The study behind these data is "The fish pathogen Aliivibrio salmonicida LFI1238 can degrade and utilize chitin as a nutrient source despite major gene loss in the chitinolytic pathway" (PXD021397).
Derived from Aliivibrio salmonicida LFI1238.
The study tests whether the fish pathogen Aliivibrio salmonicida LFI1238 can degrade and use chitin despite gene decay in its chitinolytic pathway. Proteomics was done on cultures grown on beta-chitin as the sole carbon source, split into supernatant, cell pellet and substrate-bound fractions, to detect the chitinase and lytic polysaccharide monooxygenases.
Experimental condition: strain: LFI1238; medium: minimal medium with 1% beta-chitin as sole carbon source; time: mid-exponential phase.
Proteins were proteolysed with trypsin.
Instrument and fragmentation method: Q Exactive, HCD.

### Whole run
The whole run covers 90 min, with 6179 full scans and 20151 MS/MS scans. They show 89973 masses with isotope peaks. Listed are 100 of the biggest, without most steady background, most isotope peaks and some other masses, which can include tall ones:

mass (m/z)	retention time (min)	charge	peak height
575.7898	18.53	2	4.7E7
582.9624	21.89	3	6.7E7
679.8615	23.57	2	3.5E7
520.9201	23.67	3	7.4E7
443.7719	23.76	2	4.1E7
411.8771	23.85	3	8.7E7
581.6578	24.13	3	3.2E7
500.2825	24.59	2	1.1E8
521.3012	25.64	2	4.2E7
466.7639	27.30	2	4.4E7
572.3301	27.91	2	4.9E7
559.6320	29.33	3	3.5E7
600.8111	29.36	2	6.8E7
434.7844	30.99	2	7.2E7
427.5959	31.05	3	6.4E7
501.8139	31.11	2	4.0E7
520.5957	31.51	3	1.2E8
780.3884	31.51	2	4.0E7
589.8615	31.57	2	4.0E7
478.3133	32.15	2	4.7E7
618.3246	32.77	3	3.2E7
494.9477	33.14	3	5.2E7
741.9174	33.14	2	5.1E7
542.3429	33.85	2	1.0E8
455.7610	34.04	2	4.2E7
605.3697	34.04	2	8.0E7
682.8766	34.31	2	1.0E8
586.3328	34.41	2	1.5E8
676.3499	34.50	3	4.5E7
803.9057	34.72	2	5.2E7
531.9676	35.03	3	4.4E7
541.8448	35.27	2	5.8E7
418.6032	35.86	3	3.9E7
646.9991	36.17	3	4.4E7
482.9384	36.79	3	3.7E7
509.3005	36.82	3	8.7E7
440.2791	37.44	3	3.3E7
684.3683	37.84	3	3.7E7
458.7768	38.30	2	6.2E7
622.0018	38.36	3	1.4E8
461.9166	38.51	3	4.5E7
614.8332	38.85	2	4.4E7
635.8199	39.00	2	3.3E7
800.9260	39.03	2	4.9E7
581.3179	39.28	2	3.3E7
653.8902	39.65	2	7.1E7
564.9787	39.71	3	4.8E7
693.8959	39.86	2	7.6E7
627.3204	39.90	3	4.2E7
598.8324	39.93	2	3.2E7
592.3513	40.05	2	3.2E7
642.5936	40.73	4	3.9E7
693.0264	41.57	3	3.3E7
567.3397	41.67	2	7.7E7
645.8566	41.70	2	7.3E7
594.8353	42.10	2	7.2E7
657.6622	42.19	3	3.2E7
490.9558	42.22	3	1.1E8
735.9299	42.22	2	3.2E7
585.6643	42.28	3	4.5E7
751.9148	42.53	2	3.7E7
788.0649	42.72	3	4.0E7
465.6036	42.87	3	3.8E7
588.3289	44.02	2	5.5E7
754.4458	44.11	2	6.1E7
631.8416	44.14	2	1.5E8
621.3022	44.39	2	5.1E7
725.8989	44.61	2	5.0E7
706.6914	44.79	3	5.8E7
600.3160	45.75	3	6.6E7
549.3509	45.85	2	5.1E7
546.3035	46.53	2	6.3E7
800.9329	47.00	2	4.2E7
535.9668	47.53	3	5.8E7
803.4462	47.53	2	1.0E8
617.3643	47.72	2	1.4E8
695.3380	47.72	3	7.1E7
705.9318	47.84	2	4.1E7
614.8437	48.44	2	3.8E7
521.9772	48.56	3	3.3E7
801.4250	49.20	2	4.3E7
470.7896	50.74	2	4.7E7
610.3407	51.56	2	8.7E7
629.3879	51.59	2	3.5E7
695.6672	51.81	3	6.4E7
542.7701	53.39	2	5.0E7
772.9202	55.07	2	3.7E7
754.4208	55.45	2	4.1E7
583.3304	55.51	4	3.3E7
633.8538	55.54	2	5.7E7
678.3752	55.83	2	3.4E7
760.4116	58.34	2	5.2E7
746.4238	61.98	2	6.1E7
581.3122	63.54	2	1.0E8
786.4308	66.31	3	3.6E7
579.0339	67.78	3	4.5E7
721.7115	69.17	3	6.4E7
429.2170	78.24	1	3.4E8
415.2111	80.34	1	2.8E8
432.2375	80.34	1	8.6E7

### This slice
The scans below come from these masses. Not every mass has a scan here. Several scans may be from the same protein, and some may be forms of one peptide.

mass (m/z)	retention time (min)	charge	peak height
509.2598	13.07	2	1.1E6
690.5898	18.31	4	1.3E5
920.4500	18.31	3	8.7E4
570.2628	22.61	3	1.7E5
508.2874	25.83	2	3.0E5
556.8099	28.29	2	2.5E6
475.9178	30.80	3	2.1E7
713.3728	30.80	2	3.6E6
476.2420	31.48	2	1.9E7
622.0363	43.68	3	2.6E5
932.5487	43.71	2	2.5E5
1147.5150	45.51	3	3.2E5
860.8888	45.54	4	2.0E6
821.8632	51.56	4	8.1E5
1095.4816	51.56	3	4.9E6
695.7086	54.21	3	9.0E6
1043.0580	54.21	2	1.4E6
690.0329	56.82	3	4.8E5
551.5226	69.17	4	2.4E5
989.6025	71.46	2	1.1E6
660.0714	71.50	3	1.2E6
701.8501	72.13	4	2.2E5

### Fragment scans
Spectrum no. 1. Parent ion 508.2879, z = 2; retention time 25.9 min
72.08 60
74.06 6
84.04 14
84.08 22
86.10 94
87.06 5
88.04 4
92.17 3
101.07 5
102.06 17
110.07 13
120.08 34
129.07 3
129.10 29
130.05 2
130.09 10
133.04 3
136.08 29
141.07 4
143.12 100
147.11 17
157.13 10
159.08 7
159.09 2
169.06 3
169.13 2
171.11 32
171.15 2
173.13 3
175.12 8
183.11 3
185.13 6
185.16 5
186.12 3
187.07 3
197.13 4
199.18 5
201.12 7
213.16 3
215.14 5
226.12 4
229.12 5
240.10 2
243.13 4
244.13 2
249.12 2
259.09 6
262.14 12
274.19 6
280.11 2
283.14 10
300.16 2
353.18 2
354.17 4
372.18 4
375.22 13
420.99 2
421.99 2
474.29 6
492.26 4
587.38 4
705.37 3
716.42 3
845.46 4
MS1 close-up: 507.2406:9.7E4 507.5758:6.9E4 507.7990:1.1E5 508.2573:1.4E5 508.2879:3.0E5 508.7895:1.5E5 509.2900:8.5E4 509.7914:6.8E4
Shortlist:
* AVEQ(deam)LVLDK - 99%
Protein: Argininosuccinate synthase (argG, B6EMN8)
Fragment assignments:
72.08: imm. V
84.04: imm. E-H2O
84.08: imm. K-NH3
86.10: imm. L/I
88.04: imm. D
102.06: imm. E
129.10: y1-H2O
130.09: y1-NH3
143.12: a2
147.11: y1
171.11: b2
185.16: int. LV-CO
201.12: int. VE-CO
213.16: int. LV
215.14: int. Q(deam)L-CO
229.12: int. VE
243.13: int. Q(deam)L
244.13: y2-H2O
259.09: int. EQ(deam)
262.14: y2
300.16: b3
354.17: int. EQ(deam)L-H2O
372.18: int. EQ(deam)L
375.22: y3
474.29: y4
587.38: y5
716.42: y6
845.46: y7

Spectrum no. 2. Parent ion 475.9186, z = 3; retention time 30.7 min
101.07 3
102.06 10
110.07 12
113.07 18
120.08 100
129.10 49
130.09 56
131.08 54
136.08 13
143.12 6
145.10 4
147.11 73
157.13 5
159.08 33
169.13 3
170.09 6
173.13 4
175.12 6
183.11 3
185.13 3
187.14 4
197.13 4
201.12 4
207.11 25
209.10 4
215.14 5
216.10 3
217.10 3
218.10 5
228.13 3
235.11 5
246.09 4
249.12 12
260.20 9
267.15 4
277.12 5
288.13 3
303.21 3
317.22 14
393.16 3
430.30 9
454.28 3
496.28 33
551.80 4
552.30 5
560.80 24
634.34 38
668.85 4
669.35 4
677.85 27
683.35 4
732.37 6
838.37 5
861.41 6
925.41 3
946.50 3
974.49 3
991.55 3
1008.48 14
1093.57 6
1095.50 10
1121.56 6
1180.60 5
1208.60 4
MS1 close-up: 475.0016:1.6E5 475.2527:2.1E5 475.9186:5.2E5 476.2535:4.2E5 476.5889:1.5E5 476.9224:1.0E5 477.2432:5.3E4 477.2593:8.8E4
Shortlist:
* ASFEFREELGIK - 99%
Protein: Argininosuccinate synthase (argG, B6EMN8)
Fragment assignments:
102.06: imm. E
120.08: imm. F
129.10: y1-H2O
130.09: y1-NH3
131.08: a2
147.11: y1
159.08: b2
207.11: int. SF-CO
217.10: int. SF-H2O
235.11: int. SF
249.12: int. FE-CO
260.20: y2
277.12: int. FE
288.13: b3-H2O
317.22: y3
430.30: y4
496.28: y8 2+
551.80: y9-H2O 2+
552.30: y9-H2O 2+ isotope
560.80: y9 2+
634.34: y10 2+
668.85: y11-H2O 2+
669.35: y11-H2O 2+ isotope
677.85: y11 2+
991.55: y8

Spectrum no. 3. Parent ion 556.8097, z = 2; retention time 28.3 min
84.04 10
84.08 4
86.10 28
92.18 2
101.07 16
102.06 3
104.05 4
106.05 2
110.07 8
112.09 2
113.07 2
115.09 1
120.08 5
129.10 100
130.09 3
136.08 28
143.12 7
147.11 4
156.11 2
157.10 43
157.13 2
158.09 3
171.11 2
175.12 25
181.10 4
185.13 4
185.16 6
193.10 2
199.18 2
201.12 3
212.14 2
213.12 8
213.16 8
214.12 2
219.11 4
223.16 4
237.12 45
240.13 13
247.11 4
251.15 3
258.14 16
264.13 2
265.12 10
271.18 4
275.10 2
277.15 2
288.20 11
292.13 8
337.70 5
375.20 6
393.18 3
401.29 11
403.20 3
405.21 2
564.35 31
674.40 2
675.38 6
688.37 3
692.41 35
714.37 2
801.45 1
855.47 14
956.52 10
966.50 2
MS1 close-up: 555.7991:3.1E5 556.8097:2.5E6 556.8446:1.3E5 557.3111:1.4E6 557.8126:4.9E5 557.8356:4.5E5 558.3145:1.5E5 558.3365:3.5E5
Shortlist:
* GVTYQYIIR - 99%
Protein: Type IV secretion system putative lipoprotein virB7 (VSAL_I1144, B6EJ98)
Fragment assignments:
84.04: imm. Q-NH3
86.10: imm. L/I
101.07: imm. Q
112.09: imm. R-NH3
129.10: a2
136.08: imm. Y
157.10: b2
158.09: y1-NH3
175.12: y1
201.12: int. VT
237.12: int. TY-CO
240.13: b3-H2O
247.11: int. TY-H2O
258.14: b3
264.13: int. YQ-CO
265.12: int. TY
271.18: y2-NH3
277.15: int. YI
288.20: y2
292.13: int. YQ
393.18: int. TYQ
401.29: y3
403.20: b4-H2O
405.21: int. QYI
564.35: y4
675.38: y5-NH3
692.41: y5
855.47: y6
956.52: y7

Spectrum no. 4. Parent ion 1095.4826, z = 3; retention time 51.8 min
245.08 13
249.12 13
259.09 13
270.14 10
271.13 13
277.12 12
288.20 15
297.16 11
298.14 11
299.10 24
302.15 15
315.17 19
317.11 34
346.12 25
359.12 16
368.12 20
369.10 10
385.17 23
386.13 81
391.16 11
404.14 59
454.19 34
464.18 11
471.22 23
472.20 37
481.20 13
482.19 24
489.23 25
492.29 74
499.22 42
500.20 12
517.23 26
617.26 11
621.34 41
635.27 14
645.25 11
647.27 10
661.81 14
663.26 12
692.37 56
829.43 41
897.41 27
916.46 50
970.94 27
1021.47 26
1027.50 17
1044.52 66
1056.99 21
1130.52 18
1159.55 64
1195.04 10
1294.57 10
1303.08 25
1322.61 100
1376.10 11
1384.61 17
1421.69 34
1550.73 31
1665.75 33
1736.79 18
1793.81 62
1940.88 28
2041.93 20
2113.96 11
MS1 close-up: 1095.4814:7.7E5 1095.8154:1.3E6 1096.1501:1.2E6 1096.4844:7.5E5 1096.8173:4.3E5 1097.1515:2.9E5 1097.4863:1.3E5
Shortlist:
* SDNSLYSEEFATFGADEVYDQSHAEGFIR - 99%
Protein: Argininosuccinate synthase (argG, B6EMN8)
Fragment assignments:
245.08: int. DE
249.12: int. TF
259.09: int. EE
277.12: int. EF
288.20: y2
297.16: int. NSL-H2O
299.10: b3-H2O
315.17: int. NSL
317.11: b3
346.12: int. SEE
386.13: b4-H2O
391.16: int. FGAD
404.14: b4
489.23: a5
492.29: y4
499.22: b5-H2O
500.20: b5-NH3
517.23: b5
621.34: y5
661.81: y11 2+
663.26: b6-NH3
692.37: y6
829.43: y7
897.41: y16 2+
916.46: y8
970.94: y17 2+
1021.47: y18 2+
1027.50: y9-NH3
1044.52: y9
1056.99: y19 2+
1130.52: y20 2+
1159.55: y10
1195.04: y21 2+
1294.57: y23-NH3 2+
1303.08: y23 2+
1322.61: y11
1376.10: y24-NH3 2+
1384.61: y24 2+
1421.69: y12
1550.73: y13
1665.75: y14
1736.79: y15
1793.81: y16
1940.88: y17
2041.93: y18

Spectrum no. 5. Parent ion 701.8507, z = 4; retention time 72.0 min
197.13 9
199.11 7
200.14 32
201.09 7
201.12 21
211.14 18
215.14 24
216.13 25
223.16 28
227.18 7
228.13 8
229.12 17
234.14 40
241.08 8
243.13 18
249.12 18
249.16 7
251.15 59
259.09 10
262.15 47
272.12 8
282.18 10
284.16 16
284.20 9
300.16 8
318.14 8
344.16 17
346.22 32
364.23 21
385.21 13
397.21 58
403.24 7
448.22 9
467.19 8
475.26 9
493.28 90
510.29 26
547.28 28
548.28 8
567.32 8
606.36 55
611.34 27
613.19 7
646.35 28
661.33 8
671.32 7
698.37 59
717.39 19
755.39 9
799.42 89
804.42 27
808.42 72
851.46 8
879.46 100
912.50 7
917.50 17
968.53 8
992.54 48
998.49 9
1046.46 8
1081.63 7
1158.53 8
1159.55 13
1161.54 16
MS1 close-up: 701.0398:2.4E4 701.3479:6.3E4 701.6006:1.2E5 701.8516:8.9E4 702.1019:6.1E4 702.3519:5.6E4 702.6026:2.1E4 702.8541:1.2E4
Shortlist: none found

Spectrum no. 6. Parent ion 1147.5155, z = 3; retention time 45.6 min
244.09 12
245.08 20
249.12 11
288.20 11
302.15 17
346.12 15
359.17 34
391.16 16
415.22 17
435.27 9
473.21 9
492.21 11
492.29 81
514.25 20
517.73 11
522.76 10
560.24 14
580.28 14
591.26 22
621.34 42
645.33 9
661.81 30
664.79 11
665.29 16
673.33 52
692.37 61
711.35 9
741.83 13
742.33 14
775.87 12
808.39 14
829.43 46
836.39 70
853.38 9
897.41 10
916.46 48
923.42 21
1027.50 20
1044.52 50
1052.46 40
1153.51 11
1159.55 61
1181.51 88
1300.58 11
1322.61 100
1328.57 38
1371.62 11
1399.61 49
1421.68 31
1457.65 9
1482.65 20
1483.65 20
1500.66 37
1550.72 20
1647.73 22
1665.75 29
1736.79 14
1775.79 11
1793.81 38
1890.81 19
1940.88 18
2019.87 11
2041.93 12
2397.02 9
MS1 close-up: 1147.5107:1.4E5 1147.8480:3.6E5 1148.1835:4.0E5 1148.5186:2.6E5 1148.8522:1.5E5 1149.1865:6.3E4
Compared with scan 4, this peptide measures about 156.10 Da heavier. Shared peaks include scan 4's y12, y13, y14, y15, y16, y16 2+, y17 and y18. Shifted by that mass: scan 4's b3 to 473.21 (b4 here), b4 to 560.24 (b5 here), b5 to 673.33 (b6 here).
Shortlist:
* RSDNSLYSEEFATFGADEVYDQSHAEGFIR - 99%
Protein: Argininosuccinate synthase (argG, B6EMN8)
Fragment assignments:
244.09: int. DQ
245.08: int. DE
249.12: int. TF
288.20: y2
346.12: int. SEE
359.17: b3
391.16: int. FGAD
415.22: y7 2+
435.27: y3
473.21: b4
492.29: y4
514.25: y9-NH3 2+
517.73: b9-H2O 2+
522.76: y9 2+
560.24: b5
580.28: y10 2+
591.26: b10 2+
621.34: y5
645.33: a6
661.81: y11 2+
664.79: b11 2+
665.29: b11 2+ isotope
673.33: b6
692.37: y6
711.35: y12 2+
741.83: b13-H2O 2+
742.33: b13-NH3 2+
775.87: y13 2+
808.39: a7
829.43: y7
836.39: b7
897.41: y16 2+
916.46: y8
923.42: b8
1027.50: y9-NH3
1044.52: y9
1052.46: b9
1153.51: a10
1159.55: y10
1181.51: b10
1300.58: a11
1322.61: y11
1328.57: b11
1371.62: a12
1399.61: b12
1421.68: y12
1482.65: b13-H2O
1483.65: b13-H2O isotope
1500.66: b13
1550.72: y13
1647.73: b14
1665.75: y14
1736.79: y15
1775.79: b16
1793.81: y16
1890.81: b17
1940.88: y17
2019.87: b18
2041.93: y18
2397.02: b21

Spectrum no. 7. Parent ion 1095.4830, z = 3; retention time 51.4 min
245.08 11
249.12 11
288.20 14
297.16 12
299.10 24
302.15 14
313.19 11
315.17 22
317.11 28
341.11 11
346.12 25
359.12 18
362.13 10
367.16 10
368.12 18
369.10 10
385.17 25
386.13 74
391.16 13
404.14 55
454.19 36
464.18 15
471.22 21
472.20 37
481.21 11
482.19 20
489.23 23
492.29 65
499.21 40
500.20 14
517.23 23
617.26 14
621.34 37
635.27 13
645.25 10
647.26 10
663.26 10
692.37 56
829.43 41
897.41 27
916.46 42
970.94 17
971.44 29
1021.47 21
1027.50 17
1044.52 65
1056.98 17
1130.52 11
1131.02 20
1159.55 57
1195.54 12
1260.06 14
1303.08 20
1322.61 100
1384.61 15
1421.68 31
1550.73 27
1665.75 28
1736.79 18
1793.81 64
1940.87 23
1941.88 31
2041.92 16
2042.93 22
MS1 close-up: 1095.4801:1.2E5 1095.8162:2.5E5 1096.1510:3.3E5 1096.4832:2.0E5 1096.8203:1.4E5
Same precursor as scan 4 and at about the same time. The peaks in common include scan 4's y17, y17 2+, y18, y18 2+, y19 2+, y20 2+, y23 2+ and y24 2+.
Shortlist:
* SDNSLYSEEFATFGADEVYDQSHAEGFIR - 99%
Protein: Argininosuccinate synthase (argG, B6EMN8)
Fragment assignments:
245.08: int. DE
249.12: int. TF
288.20: y2
297.16: int. NSL-H2O
299.10: b3-H2O
315.17: int. NSL
317.11: b3
346.12: int. SEE
386.13: b4-H2O
391.16: int. FGAD
404.14: b4
489.23: a5
492.29: y4
499.21: b5-H2O
500.20: b5-NH3
517.23: b5
621.34: y5
663.26: b6-NH3
692.37: y6
829.43: y7
897.41: y16 2+
916.46: y8
970.94: y17 2+
971.44: y17 2+ isotope
1021.47: y18 2+
1027.50: y9-NH3
1044.52: y9
1056.98: y19 2+
1130.52: y20 2+
1131.02: y20 2+ isotope
1159.55: y10
1303.08: y23 2+
1322.61: y11
1384.61: y24 2+
1421.68: y12
1550.73: y13
1665.75: y14
1736.79: y15
1793.81: y16
1940.87: y17
1941.88: y17 isotope
2041.92: y18
2042.93: y18 isotope

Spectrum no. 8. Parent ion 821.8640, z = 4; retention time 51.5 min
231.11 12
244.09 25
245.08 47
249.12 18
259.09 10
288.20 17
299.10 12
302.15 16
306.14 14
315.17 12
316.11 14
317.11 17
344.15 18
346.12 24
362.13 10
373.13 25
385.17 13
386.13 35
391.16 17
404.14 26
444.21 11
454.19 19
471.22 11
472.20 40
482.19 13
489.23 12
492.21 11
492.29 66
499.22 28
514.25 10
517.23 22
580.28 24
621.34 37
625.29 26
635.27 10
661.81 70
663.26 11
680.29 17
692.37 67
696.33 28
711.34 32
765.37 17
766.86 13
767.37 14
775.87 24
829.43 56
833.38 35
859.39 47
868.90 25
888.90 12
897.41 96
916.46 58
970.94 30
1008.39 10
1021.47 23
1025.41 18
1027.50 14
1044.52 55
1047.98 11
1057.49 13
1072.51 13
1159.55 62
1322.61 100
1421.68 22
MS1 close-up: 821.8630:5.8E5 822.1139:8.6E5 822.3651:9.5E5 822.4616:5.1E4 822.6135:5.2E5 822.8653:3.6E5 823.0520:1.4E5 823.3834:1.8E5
The same neutral mass as scan 7, at another charge and at about the same time. The peaks in common include scan 7's y8, y9, y10, y11, y12, y16 2+, y17 2+ and y18 2+.
Shortlist:
* SDNSLYSEEFATFGADEVYDQSHAEGFIR - 99%
Protein: Argininosuccinate synthase (argG, B6EMN8)
Fragment assignments:
231.11: int. TF-H2O
244.09: int. DQ
245.08: int. DE
249.12: int. TF
259.09: int. EE
288.20: y2
299.10: b3-H2O
306.14: int. TFG
315.17: int. NSL
316.11: int. ADE
317.11: b3
344.15: int. DEV
346.12: int. SEE
373.13: int. GADE
386.13: b4-H2O
391.16: int. FGAD
404.14: b4
489.23: a5
492.29: y4
499.22: b5-H2O
514.25: y9-NH3 2+
517.23: b5
580.28: y10 2+
621.34: y5
661.81: y11 2+
663.26: b6-NH3
680.29: b6
692.37: y6
711.34: y12 2+
766.86: y13-H2O 2+
767.37: y13-H2O 2+ isotope
775.87: y13 2+
829.43: y7
833.38: y14 2+
868.90: y15 2+
888.90: y16-NH3 2+
897.41: y16 2+
916.46: y8
970.94: y17 2+
1008.39: b9-NH3
1021.47: y18 2+
1025.41: b9
1027.50: y9-NH3
1044.52: y9
1047.98: y19-H2O 2+
1159.55: y10
1322.61: y11
1421.68: y12

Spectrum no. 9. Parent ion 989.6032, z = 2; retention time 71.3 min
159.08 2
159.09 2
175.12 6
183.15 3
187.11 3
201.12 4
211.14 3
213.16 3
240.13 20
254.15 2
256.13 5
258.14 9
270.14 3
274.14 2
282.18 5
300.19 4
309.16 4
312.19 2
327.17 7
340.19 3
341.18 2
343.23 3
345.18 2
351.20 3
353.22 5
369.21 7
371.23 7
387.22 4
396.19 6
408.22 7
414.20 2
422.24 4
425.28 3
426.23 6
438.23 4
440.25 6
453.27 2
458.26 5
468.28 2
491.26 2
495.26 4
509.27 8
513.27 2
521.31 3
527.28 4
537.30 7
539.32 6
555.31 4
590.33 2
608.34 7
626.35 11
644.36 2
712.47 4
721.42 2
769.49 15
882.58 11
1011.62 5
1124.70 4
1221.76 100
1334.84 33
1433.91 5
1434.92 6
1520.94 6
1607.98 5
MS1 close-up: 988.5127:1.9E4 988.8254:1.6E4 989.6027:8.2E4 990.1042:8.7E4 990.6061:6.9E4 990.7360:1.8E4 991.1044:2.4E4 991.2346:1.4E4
Shortlist:
* ASVLSSVLPLEIGPLTLLR - 99%
Protein: Type IV secretion system putative lipoprotein virB7 (VSAL_I1144, B6EJ98)
Fragment assignments:
159.08: b2
175.12: y1
183.15: int. LP-CO
187.11: int. SV
201.12: int. LS
211.14: int. LP
213.16: int. VL
240.13: b3-H2O
256.13: int. SSV-H2O
258.14: b3
274.14: int. SSV
282.18: int. SVL-H2O
300.19: int. SVL
312.19: int. PLT
340.19: int. PLE
343.23: a4
353.22: b4-H2O
369.21: int. GPLT
371.23: b4
387.22: int. SVLS
425.28: int. PLTL
440.25: b5-H2O
453.27: int. LPLE
458.26: b5
527.28: b6-H2O
626.35: b7-H2O
644.36: b7
712.47: y6
769.49: y7
882.58: y8
1011.62: y9
1124.70: y10
1221.76: y11
1334.84: y12
1433.91: y13
1434.92: y13 isotope
1520.94: y14
1607.98: y15

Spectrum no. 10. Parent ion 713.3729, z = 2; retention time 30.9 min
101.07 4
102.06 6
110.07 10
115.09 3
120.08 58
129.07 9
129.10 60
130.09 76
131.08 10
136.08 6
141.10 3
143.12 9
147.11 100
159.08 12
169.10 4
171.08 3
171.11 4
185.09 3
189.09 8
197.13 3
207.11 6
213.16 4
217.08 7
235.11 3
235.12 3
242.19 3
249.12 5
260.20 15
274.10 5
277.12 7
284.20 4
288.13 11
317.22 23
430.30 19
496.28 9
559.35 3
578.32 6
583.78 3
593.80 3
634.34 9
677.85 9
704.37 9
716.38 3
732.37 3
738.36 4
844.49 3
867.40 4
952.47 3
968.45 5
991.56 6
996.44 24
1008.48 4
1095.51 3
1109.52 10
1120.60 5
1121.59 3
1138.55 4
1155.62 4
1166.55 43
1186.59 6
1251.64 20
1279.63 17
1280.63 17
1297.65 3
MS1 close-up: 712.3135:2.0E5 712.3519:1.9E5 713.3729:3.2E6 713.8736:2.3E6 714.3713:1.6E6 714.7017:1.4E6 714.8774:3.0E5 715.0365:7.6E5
The same neutral mass as scan 2, at another charge and at about the same time. Recurring here: scan 2's y1, y2, y3, y4, y8, y8 2+, y10 2+ and y11 2+.
Shortlist:
* ASFEFREELGIK - 99%
Protein: Argininosuccinate synthase (argG, B6EMN8)
Fragment assignments:
102.06: imm. E
120.08: imm. F
129.10: y1-H2O
130.09: y1-NH3
131.08: a2
143.12: int. LG-CO
147.11: y1
159.08: b2
171.11: int. LG
207.11: int. SF-CO
235.11: int. SF
242.19: y2-H2O
249.12: int. FE-CO
260.20: y2
277.12: int. FE
284.20: int. LGI
288.13: b3-H2O
317.22: y3
430.30: y4
496.28: y8 2+
559.35: y5
583.78: b10 2+
634.34: y10 2+
677.85: y11 2+
704.37: parent-H2O 2+
738.36: b6
844.49: y7
867.40: b7
968.45: a8
991.56: y8
996.44: b8
1109.52: b9
1120.60: y9
1138.55: a10
1166.55: b10
1251.64: a11
1279.63: b11
1280.63: b11 isotope

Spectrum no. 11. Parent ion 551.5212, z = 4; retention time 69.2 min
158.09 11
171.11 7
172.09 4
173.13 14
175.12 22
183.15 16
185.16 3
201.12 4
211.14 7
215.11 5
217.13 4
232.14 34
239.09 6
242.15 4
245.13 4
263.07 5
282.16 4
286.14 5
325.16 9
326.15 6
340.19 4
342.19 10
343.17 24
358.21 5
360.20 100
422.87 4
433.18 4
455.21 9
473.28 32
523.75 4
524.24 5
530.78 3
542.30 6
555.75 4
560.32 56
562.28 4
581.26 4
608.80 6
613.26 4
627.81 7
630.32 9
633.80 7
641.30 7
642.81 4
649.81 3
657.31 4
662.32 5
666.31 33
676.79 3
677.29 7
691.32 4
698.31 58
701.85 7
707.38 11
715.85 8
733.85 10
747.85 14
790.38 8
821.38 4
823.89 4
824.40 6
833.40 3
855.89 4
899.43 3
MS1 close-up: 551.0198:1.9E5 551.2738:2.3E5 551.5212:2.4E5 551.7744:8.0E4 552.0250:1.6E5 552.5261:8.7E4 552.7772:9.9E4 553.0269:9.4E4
Shortlist: unknown

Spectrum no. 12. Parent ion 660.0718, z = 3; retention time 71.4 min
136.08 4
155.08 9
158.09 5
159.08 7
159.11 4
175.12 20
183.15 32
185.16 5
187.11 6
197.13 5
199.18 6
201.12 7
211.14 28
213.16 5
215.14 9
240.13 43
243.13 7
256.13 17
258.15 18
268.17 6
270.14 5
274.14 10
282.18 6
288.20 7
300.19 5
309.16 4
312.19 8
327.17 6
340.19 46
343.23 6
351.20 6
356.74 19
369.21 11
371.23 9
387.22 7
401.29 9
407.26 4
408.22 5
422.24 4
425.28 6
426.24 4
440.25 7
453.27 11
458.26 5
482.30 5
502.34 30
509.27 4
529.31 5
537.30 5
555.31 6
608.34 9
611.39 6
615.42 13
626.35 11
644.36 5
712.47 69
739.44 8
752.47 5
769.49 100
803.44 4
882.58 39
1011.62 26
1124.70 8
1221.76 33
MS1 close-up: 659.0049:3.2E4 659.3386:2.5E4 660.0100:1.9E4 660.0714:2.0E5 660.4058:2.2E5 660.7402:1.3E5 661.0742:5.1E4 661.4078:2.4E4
The same neutral mass as scan 9, at another charge and at about the same time. Recurring here: that scan's b7, y1, y6, y7, y8, y9, y10 and y11.
Shortlist:
* ASVLSSVLPLEIGPLTLLR - 99%
Protein: Type IV secretion system putative lipoprotein virB7 (VSAL_I1144, B6EJ98)
Fragment assignments:
155.08: int. GP
158.09: y1-NH3
159.08: b2
159.11: int. SV-CO
175.12: y1
183.15: int. LP-CO
185.16: int. VL-CO
187.11: int. SV
197.13: int. LT-H2O
201.12: int. LS
211.14: int. LP
213.16: int. VL
215.14: int. LT
240.13: b3-H2O
243.13: int. LE
256.13: int. SSV-H2O
258.15: b3
268.17: int. IGP
274.14: int. SSV
282.18: int. SVL-H2O
288.20: y2
300.19: int. SVL
312.19: int. PLT
340.19: int. PLE
343.23: a4
356.74: y6 2+
369.21: int. GPLT
371.23: b4
387.22: int. SVLS
401.29: y3
425.28: int. PLTL
440.25: b5-H2O
453.27: int. LPLE
458.26: b5
502.34: y4
611.39: y11 2+
615.42: y5
626.35: b7-H2O
644.36: b7
712.47: y6
739.44: b8-H2O
752.47: y7-NH3
769.49: y7
882.58: y8
1011.62: y9
1124.70: y10
1221.76: y11

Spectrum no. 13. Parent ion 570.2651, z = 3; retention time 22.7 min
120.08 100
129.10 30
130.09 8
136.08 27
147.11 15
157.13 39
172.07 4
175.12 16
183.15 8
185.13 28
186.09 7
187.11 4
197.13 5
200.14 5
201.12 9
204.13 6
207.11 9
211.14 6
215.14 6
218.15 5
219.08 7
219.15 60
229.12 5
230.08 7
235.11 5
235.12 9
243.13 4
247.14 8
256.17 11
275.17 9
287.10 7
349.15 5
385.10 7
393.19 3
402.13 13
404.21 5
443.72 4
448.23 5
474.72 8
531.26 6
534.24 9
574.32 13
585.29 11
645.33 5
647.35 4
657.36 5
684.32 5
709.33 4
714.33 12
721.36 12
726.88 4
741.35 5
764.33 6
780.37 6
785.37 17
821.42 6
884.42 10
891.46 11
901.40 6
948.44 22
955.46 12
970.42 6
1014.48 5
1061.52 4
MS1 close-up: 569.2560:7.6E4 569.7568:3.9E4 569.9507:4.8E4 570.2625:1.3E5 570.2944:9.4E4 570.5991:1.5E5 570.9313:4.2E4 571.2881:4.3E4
Shortlist:
* FVDNGDIYAEHC(cam)IR - 99%
Protein: Ferrochelatase (hemH, B6EHK1)
Fragment assignments:
120.08: imm. F
136.08: imm. Y
172.07: int. NG
175.12: y1
201.12: int. DI-CO
207.11: int. YA-CO
219.15: a2
229.12: int. DI
230.08: int. DN
235.11: int. YA
247.14: b2
287.10: int. DNG
393.19: y6 2+
402.13: int. DNGD
448.23: y3
474.72: y7 2+
531.26: y8 2+
585.29: y4
714.33: y5
785.37: y6
948.44: y7
1061.52: y8

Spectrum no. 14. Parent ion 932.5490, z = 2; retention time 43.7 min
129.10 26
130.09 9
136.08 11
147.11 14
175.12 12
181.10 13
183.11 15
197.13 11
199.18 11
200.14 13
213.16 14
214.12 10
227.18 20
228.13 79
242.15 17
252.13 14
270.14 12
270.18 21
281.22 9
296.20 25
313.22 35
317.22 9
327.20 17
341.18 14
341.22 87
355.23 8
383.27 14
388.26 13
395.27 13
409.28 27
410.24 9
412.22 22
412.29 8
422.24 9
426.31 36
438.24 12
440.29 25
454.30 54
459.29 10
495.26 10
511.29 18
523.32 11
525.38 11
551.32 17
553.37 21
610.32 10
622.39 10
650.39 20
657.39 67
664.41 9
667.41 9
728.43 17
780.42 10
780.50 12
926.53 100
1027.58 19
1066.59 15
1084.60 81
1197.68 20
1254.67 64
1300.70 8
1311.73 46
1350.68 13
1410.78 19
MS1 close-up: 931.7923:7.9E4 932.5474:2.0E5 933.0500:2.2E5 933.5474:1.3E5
Shortlist:
* AGVLLVNLGTPTAPTAAAVK - 99%
Protein: Ferrochelatase (hemH, B6EHK1)
Fragment assignments:
129.10: y1-H2O
130.09: y1-NH3
147.11: y1
199.18: int. LL-CO
200.14: a3
213.16: int. VL
214.12: int. VN
227.18: int. LL
228.13: b3
242.15: int. AAV
252.13: int. PTA-H2O
270.14: int. PTA
270.18: int. GVL
313.22: a4
317.22: y3
327.20: int. LVN
341.18: int. APTA
341.22: b4
383.27: int. GVLL
388.26: y4
412.22: int. PTAAA
426.31: a5
440.29: int. LLVN
454.30: b5
459.29: y5
511.29: int. PTAAAV
525.38: a6
553.37: b6
650.39: b7-NH3
657.39: y7
667.41: b7
728.43: y8
780.50: b8
926.53: y10
1027.58: y11
1066.59: y12-H2O
1084.60: y12
1197.68: y13
1311.73: y14
1410.78: y15

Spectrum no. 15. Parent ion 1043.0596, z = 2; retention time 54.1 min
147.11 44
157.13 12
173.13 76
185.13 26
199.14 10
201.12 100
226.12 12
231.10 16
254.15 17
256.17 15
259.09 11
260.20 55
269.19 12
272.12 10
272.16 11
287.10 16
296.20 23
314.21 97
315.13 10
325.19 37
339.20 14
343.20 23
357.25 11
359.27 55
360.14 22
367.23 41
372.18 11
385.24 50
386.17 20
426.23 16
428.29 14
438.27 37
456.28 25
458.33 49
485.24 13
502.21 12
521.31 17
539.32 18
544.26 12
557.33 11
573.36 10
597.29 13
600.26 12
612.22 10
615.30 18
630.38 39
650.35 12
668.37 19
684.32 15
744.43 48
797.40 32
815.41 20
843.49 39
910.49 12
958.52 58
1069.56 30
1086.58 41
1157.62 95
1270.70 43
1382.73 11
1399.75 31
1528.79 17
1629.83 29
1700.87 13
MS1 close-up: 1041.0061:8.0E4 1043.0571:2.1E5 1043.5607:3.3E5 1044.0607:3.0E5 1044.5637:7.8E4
Shortlist:
* SILAATEELAQDVNGDVVIK - 99%
Protein: Argininosuccinate synthase (argG, B6EMN8)
Fragment assignments:
147.11: y1
157.13: int. LA-CO
173.13: a2
185.13: int. LA
199.14: int. VV
201.12: b2
231.10: int. TE
256.17: int. LAA
259.09: int. EE
260.20: y2
272.12: int. GDV
287.10: int. NGD
296.20: b3-H2O
314.21: b3
315.13: int. AQD
357.25: a4
359.27: y3
360.14: int. TEE
367.23: b4-H2O
372.18: int. EEL
385.24: b4
386.17: int. DVNG
428.29: a5
438.27: b5-H2O
456.28: b5
458.33: y4
539.32: b6-H2O
557.33: b6
573.36: y5
630.38: y6
668.37: b7-H2O
744.43: y7
797.40: b8-H2O
815.41: b8
843.49: y8
910.49: b9-H2O
958.52: y9
1069.56: y10-NH3
1086.58: y10
1157.62: y11
1270.70: y12
1399.75: y13
1528.79: y14
1629.83: y15
1700.87: y16

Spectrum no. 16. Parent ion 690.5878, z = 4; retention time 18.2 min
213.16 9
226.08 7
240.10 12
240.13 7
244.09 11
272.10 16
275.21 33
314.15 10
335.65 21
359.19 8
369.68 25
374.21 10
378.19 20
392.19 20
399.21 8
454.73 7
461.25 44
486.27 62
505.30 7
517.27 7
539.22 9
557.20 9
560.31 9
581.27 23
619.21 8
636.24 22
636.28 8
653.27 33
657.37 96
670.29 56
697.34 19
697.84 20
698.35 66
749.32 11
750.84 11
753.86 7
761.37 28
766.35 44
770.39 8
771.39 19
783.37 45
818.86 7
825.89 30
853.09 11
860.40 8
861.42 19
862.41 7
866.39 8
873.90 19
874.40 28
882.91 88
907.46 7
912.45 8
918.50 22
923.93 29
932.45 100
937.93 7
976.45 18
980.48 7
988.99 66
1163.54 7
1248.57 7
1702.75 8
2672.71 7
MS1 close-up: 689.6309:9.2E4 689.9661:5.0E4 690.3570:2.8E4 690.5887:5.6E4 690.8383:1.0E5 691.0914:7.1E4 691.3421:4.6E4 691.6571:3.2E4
Shortlist:
* GQQQNNIIVNEQSC(cam)LDREQTEKK - 99%
Protein: Type IV secretion system putative lipoprotein virB7 (VSAL_I1144, B6EJ98)
Fragment assignments:
213.16: int. IV
226.08: int. NE-H2O
244.09: int. NE
275.21: y2
314.15: b3
359.19: int. TEK
505.30: y4
517.27: y8 2+
539.22: b5-NH3
653.27: b6-NH3
670.29: b6
697.34: y11 2+
697.84: y11 2+ isotope
761.37: y12 2+
766.35: b7-NH3
783.37: b7
825.89: y13 2+
873.90: y14-H2O 2+
874.40: y14-NH3 2+
882.91: y14 2+
918.50: y7
923.93: y15-NH3 2+
932.45: y15 2+
980.48: y16-NH3 2+
988.99: y16 2+

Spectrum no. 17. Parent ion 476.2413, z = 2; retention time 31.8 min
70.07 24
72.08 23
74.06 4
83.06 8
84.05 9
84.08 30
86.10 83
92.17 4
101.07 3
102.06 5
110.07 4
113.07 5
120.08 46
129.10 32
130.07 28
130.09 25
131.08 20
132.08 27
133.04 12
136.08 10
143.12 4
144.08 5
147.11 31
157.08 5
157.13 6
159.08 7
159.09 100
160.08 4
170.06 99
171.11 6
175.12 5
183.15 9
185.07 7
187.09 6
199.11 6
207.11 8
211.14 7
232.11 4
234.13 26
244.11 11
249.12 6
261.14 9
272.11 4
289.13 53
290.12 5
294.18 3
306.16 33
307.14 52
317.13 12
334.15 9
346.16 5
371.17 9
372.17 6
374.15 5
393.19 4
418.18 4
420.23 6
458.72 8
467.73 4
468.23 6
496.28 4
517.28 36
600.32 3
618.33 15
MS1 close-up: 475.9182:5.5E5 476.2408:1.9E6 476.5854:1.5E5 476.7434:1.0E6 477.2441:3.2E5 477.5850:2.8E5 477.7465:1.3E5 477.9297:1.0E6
Shortlist:
* WFTPLC(cam)K - 99%
Protein: Argininosuccinate synthase (argG, B6EMN8)
Fragment assignments:
70.07: imm. P
74.06: imm. T
84.08: imm. K-NH3
86.10: imm. L/I
120.08: imm. F
129.10: y1-H2O
130.09: y1-NH3
133.04: imm. C(cam)
147.11: y1
159.09: imm. W
171.11: int. TP-CO
183.15: int. PL-CO
199.11: int. TP
211.14: int. PL
249.12: int. FT
289.13: y2-H2O
290.12: y2-NH3
306.16: a2
307.14: y2
334.15: b2
371.17: int. PLC(cam)
420.23: y3
467.73: parent-NH3 2+
517.28: y4
600.32: y5-H2O
618.33: y5

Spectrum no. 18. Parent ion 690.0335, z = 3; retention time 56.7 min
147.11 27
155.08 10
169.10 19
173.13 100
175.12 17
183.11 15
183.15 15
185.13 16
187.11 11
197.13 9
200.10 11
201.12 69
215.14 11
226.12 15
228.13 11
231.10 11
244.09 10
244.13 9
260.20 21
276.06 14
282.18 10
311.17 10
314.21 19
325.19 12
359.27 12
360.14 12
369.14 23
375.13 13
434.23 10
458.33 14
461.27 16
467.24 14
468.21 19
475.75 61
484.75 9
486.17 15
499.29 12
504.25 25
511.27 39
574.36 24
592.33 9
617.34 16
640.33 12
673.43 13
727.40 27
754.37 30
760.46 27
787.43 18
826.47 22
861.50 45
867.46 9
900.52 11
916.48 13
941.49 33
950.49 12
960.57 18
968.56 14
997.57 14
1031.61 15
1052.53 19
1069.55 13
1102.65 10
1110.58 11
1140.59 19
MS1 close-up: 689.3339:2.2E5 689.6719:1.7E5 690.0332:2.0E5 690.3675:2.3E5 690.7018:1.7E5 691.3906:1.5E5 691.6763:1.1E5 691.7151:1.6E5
Compared with scan 15, this peptide measures about 17.03 Da lighter. Recurring here: scan 15's b2, b3, y1, y2, y3 and y4. Shifted by that mass: scan 15's y7 to 727.40, y8 to 826.47, y9 to 941.49, y10 to 1069.55, y11 to 1140.59.
Shortlist:
* SILAATEELAQDVN(-nh3)GDVVIK - 70%
Protein: Argininosuccinate synthase (argG, B6EMN8), if the peptide is right
Fragment assignments:
147.11: y1
173.13: a2
183.11: b2-H2O
201.12: b2
226.12: int. AAT-H2O
244.13: int. AAT
260.20: y2
314.21: b3
359.27: y3
360.14: int. TEE
369.14: int. DVN(-nh3)G
458.33: y4
727.40: y7
826.47: y8
941.49: y9
1052.53: y10-NH3
1069.55: y10
1140.59: y11

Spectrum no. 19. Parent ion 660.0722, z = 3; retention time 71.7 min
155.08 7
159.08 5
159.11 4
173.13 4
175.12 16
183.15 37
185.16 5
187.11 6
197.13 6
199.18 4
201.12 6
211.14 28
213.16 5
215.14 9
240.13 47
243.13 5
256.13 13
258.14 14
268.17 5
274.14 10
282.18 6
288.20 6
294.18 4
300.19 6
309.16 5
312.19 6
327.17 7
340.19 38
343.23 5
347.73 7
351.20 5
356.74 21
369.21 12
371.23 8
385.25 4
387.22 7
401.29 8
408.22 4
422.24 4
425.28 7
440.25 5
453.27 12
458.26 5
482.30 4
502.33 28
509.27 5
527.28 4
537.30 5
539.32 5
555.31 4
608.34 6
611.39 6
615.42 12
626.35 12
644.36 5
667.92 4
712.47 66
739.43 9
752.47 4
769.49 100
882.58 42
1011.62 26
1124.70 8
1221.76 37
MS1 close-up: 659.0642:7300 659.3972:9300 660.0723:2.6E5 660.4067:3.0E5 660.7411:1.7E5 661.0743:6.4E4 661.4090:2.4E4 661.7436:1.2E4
The same precursor as scan 12 and at about the same time. Recurring here: scan 12's y6, y6 2+, y7, y8, y9, y10, y11 and y11 2+.
Shortlist:
* ASVLSSVLPLEIGPLTLLR - 99%
Protein: Type IV secretion system putative lipoprotein virB7 (VSAL_I1144, B6EJ98)
Fragment assignments:
155.08: int. GP
159.08: b2
159.11: int. SV-CO
173.13: int. LS-CO
175.12: y1
183.15: int. LP-CO
185.16: int. VL-CO
187.11: int. SV
197.13: int. LT-H2O
201.12: int. LS
211.14: int. LP
213.16: int. VL
215.14: int. LT
240.13: b3-H2O
243.13: int. LE
256.13: int. SSV-H2O
258.14: b3
268.17: int. IGP
274.14: int. SSV
282.18: int. SVL-H2O
288.20: y2
294.18: int. PLT-H2O
300.19: int. SVL
312.19: int. PLT
340.19: int. PLE
343.23: a4
347.73: y6-H2O 2+
356.74: y6 2+
369.21: int. GPLT
371.23: b4
385.25: y7 2+
387.22: int. SVLS
401.29: y3
425.28: int. PLTL
440.25: b5-H2O
453.27: int. LPLE
458.26: b5
502.33: y4
527.28: b6-H2O
611.39: y11 2+
615.42: y5
626.35: b7-H2O
644.36: b7
667.92: y12 2+
712.47: y6
739.43: b8-H2O
752.47: y7-NH3
769.49: y7
882.58: y8
1011.62: y9
1124.70: y10
1221.76: y11

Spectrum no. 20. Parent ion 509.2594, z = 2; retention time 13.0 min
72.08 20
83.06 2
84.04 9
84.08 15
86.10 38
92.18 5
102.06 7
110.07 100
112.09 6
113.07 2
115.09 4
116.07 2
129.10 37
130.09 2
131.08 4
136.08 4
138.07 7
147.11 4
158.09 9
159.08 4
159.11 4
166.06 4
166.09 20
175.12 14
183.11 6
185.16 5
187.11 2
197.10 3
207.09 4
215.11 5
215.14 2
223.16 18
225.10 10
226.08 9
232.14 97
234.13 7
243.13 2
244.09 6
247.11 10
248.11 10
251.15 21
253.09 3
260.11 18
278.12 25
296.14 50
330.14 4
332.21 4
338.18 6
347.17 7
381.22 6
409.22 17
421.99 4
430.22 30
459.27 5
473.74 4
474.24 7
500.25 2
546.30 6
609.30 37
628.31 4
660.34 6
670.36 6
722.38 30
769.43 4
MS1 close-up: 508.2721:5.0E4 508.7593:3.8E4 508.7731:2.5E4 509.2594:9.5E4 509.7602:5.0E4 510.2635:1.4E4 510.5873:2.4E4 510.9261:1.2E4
Shortlist:
* ASHLVYDGR - 99%
Protein: Argininosuccinate synthase (argG, B6EMN8)
Fragment assignments:
72.08: imm. V
86.10: imm. L/I
110.07: imm. H
112.09: imm. R-NH3
131.08: a2
136.08: imm. Y
158.09: y1-NH3
159.08: b2
175.12: y1
197.10: int. SH-CO
207.09: int. SH-H2O
215.11: y2-NH3
223.16: int. HL-CO
225.10: int. SH
232.14: y2
251.15: int. HL
278.12: b3-H2O
296.14: b3
330.14: y3-NH3
338.18: int. SHL
347.17: y3
381.22: a4
409.22: b4
430.22: y7 2+
473.74: y8 2+
500.25: parent-H2O 2+
609.30: y5
722.38: y6

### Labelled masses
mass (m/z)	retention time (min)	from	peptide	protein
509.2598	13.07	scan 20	ASHLVYDGR	argG
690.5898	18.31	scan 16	GQQQNNIIVNEQSC(cam)LDREQTEKK	Type IV secretion system putative lipoprotein virB7 (B6EJ98)
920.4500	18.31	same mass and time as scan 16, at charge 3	GQQQNNIIVNEQSC(cam)LDREQTEKK	Type IV secretion system putative lipoprotein virB7 (B6EJ98)
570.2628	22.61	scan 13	FVDNGDIYAEHC(cam)IR	hemH
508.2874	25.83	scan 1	AVEQ(deam)LVLDK	argG
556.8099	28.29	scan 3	GVTYQYIIR	Type IV secretion system putative lipoprotein virB7 (B6EJ98)
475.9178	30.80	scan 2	ASFEFREELGIK	argG
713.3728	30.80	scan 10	ASFEFREELGIK	argG
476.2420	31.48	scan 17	WFTPLC(cam)K	argG
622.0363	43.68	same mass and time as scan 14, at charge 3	AGVLLVNLGTPTAPTAAAVK	hemH
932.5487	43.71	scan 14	AGVLLVNLGTPTAPTAAAVK	hemH
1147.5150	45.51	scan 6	RSDNSLYSEEFATFGADEVYDQSHAEGFIR	argG
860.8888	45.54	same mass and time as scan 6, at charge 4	RSDNSLYSEEFATFGADEVYDQSHAEGFIR	argG
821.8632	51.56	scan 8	SDNSLYSEEFATFGADEVYDQSHAEGFIR	argG
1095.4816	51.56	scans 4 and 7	SDNSLYSEEFATFGADEVYDQSHAEGFIR	argG
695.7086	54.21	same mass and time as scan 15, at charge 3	SILAATEELAQDVNGDVVIK	argG
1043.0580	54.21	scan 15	SILAATEELAQDVNGDVVIK	argG
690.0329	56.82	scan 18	SILAATEELAQDVN(-nh3)GDVVIK (uncertain)	argG, if the peptide is right
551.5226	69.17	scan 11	no label	-
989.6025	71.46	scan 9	ASVLSSVLPLEIGPLTLLR	Type IV secretion system putative lipoprotein virB7 (B6EJ98)
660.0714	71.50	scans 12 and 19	ASVLSSVLPLEIGPLTLLR	Type IV secretion system putative lipoprotein virB7 (B6EJ98)
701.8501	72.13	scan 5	no label	-

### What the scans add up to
- Scans 1, 2, 4, 6, 7, 8, 10, 15, 17 and 20: 7 peptides of Argininosuccinate synthase (argG, B6EMN8). These scans cover residues 292-348 and 360-389 of its 403 residues. Scan 18 may belong here too.
- Scans 3, 9, 12, 16 and 19: 3 peptides of Type IV secretion system putative lipoprotein virB7 (VSAL_I1144, B6EJ98). These scans cover residues 34-52, 98-106 and 110-132 of its 132 residues.
- Scans 13 and 14: 2 peptides of Ferrochelatase (hemH, B6EHK1). These scans cover residues 6-25 and 199-212 of its 322 residues.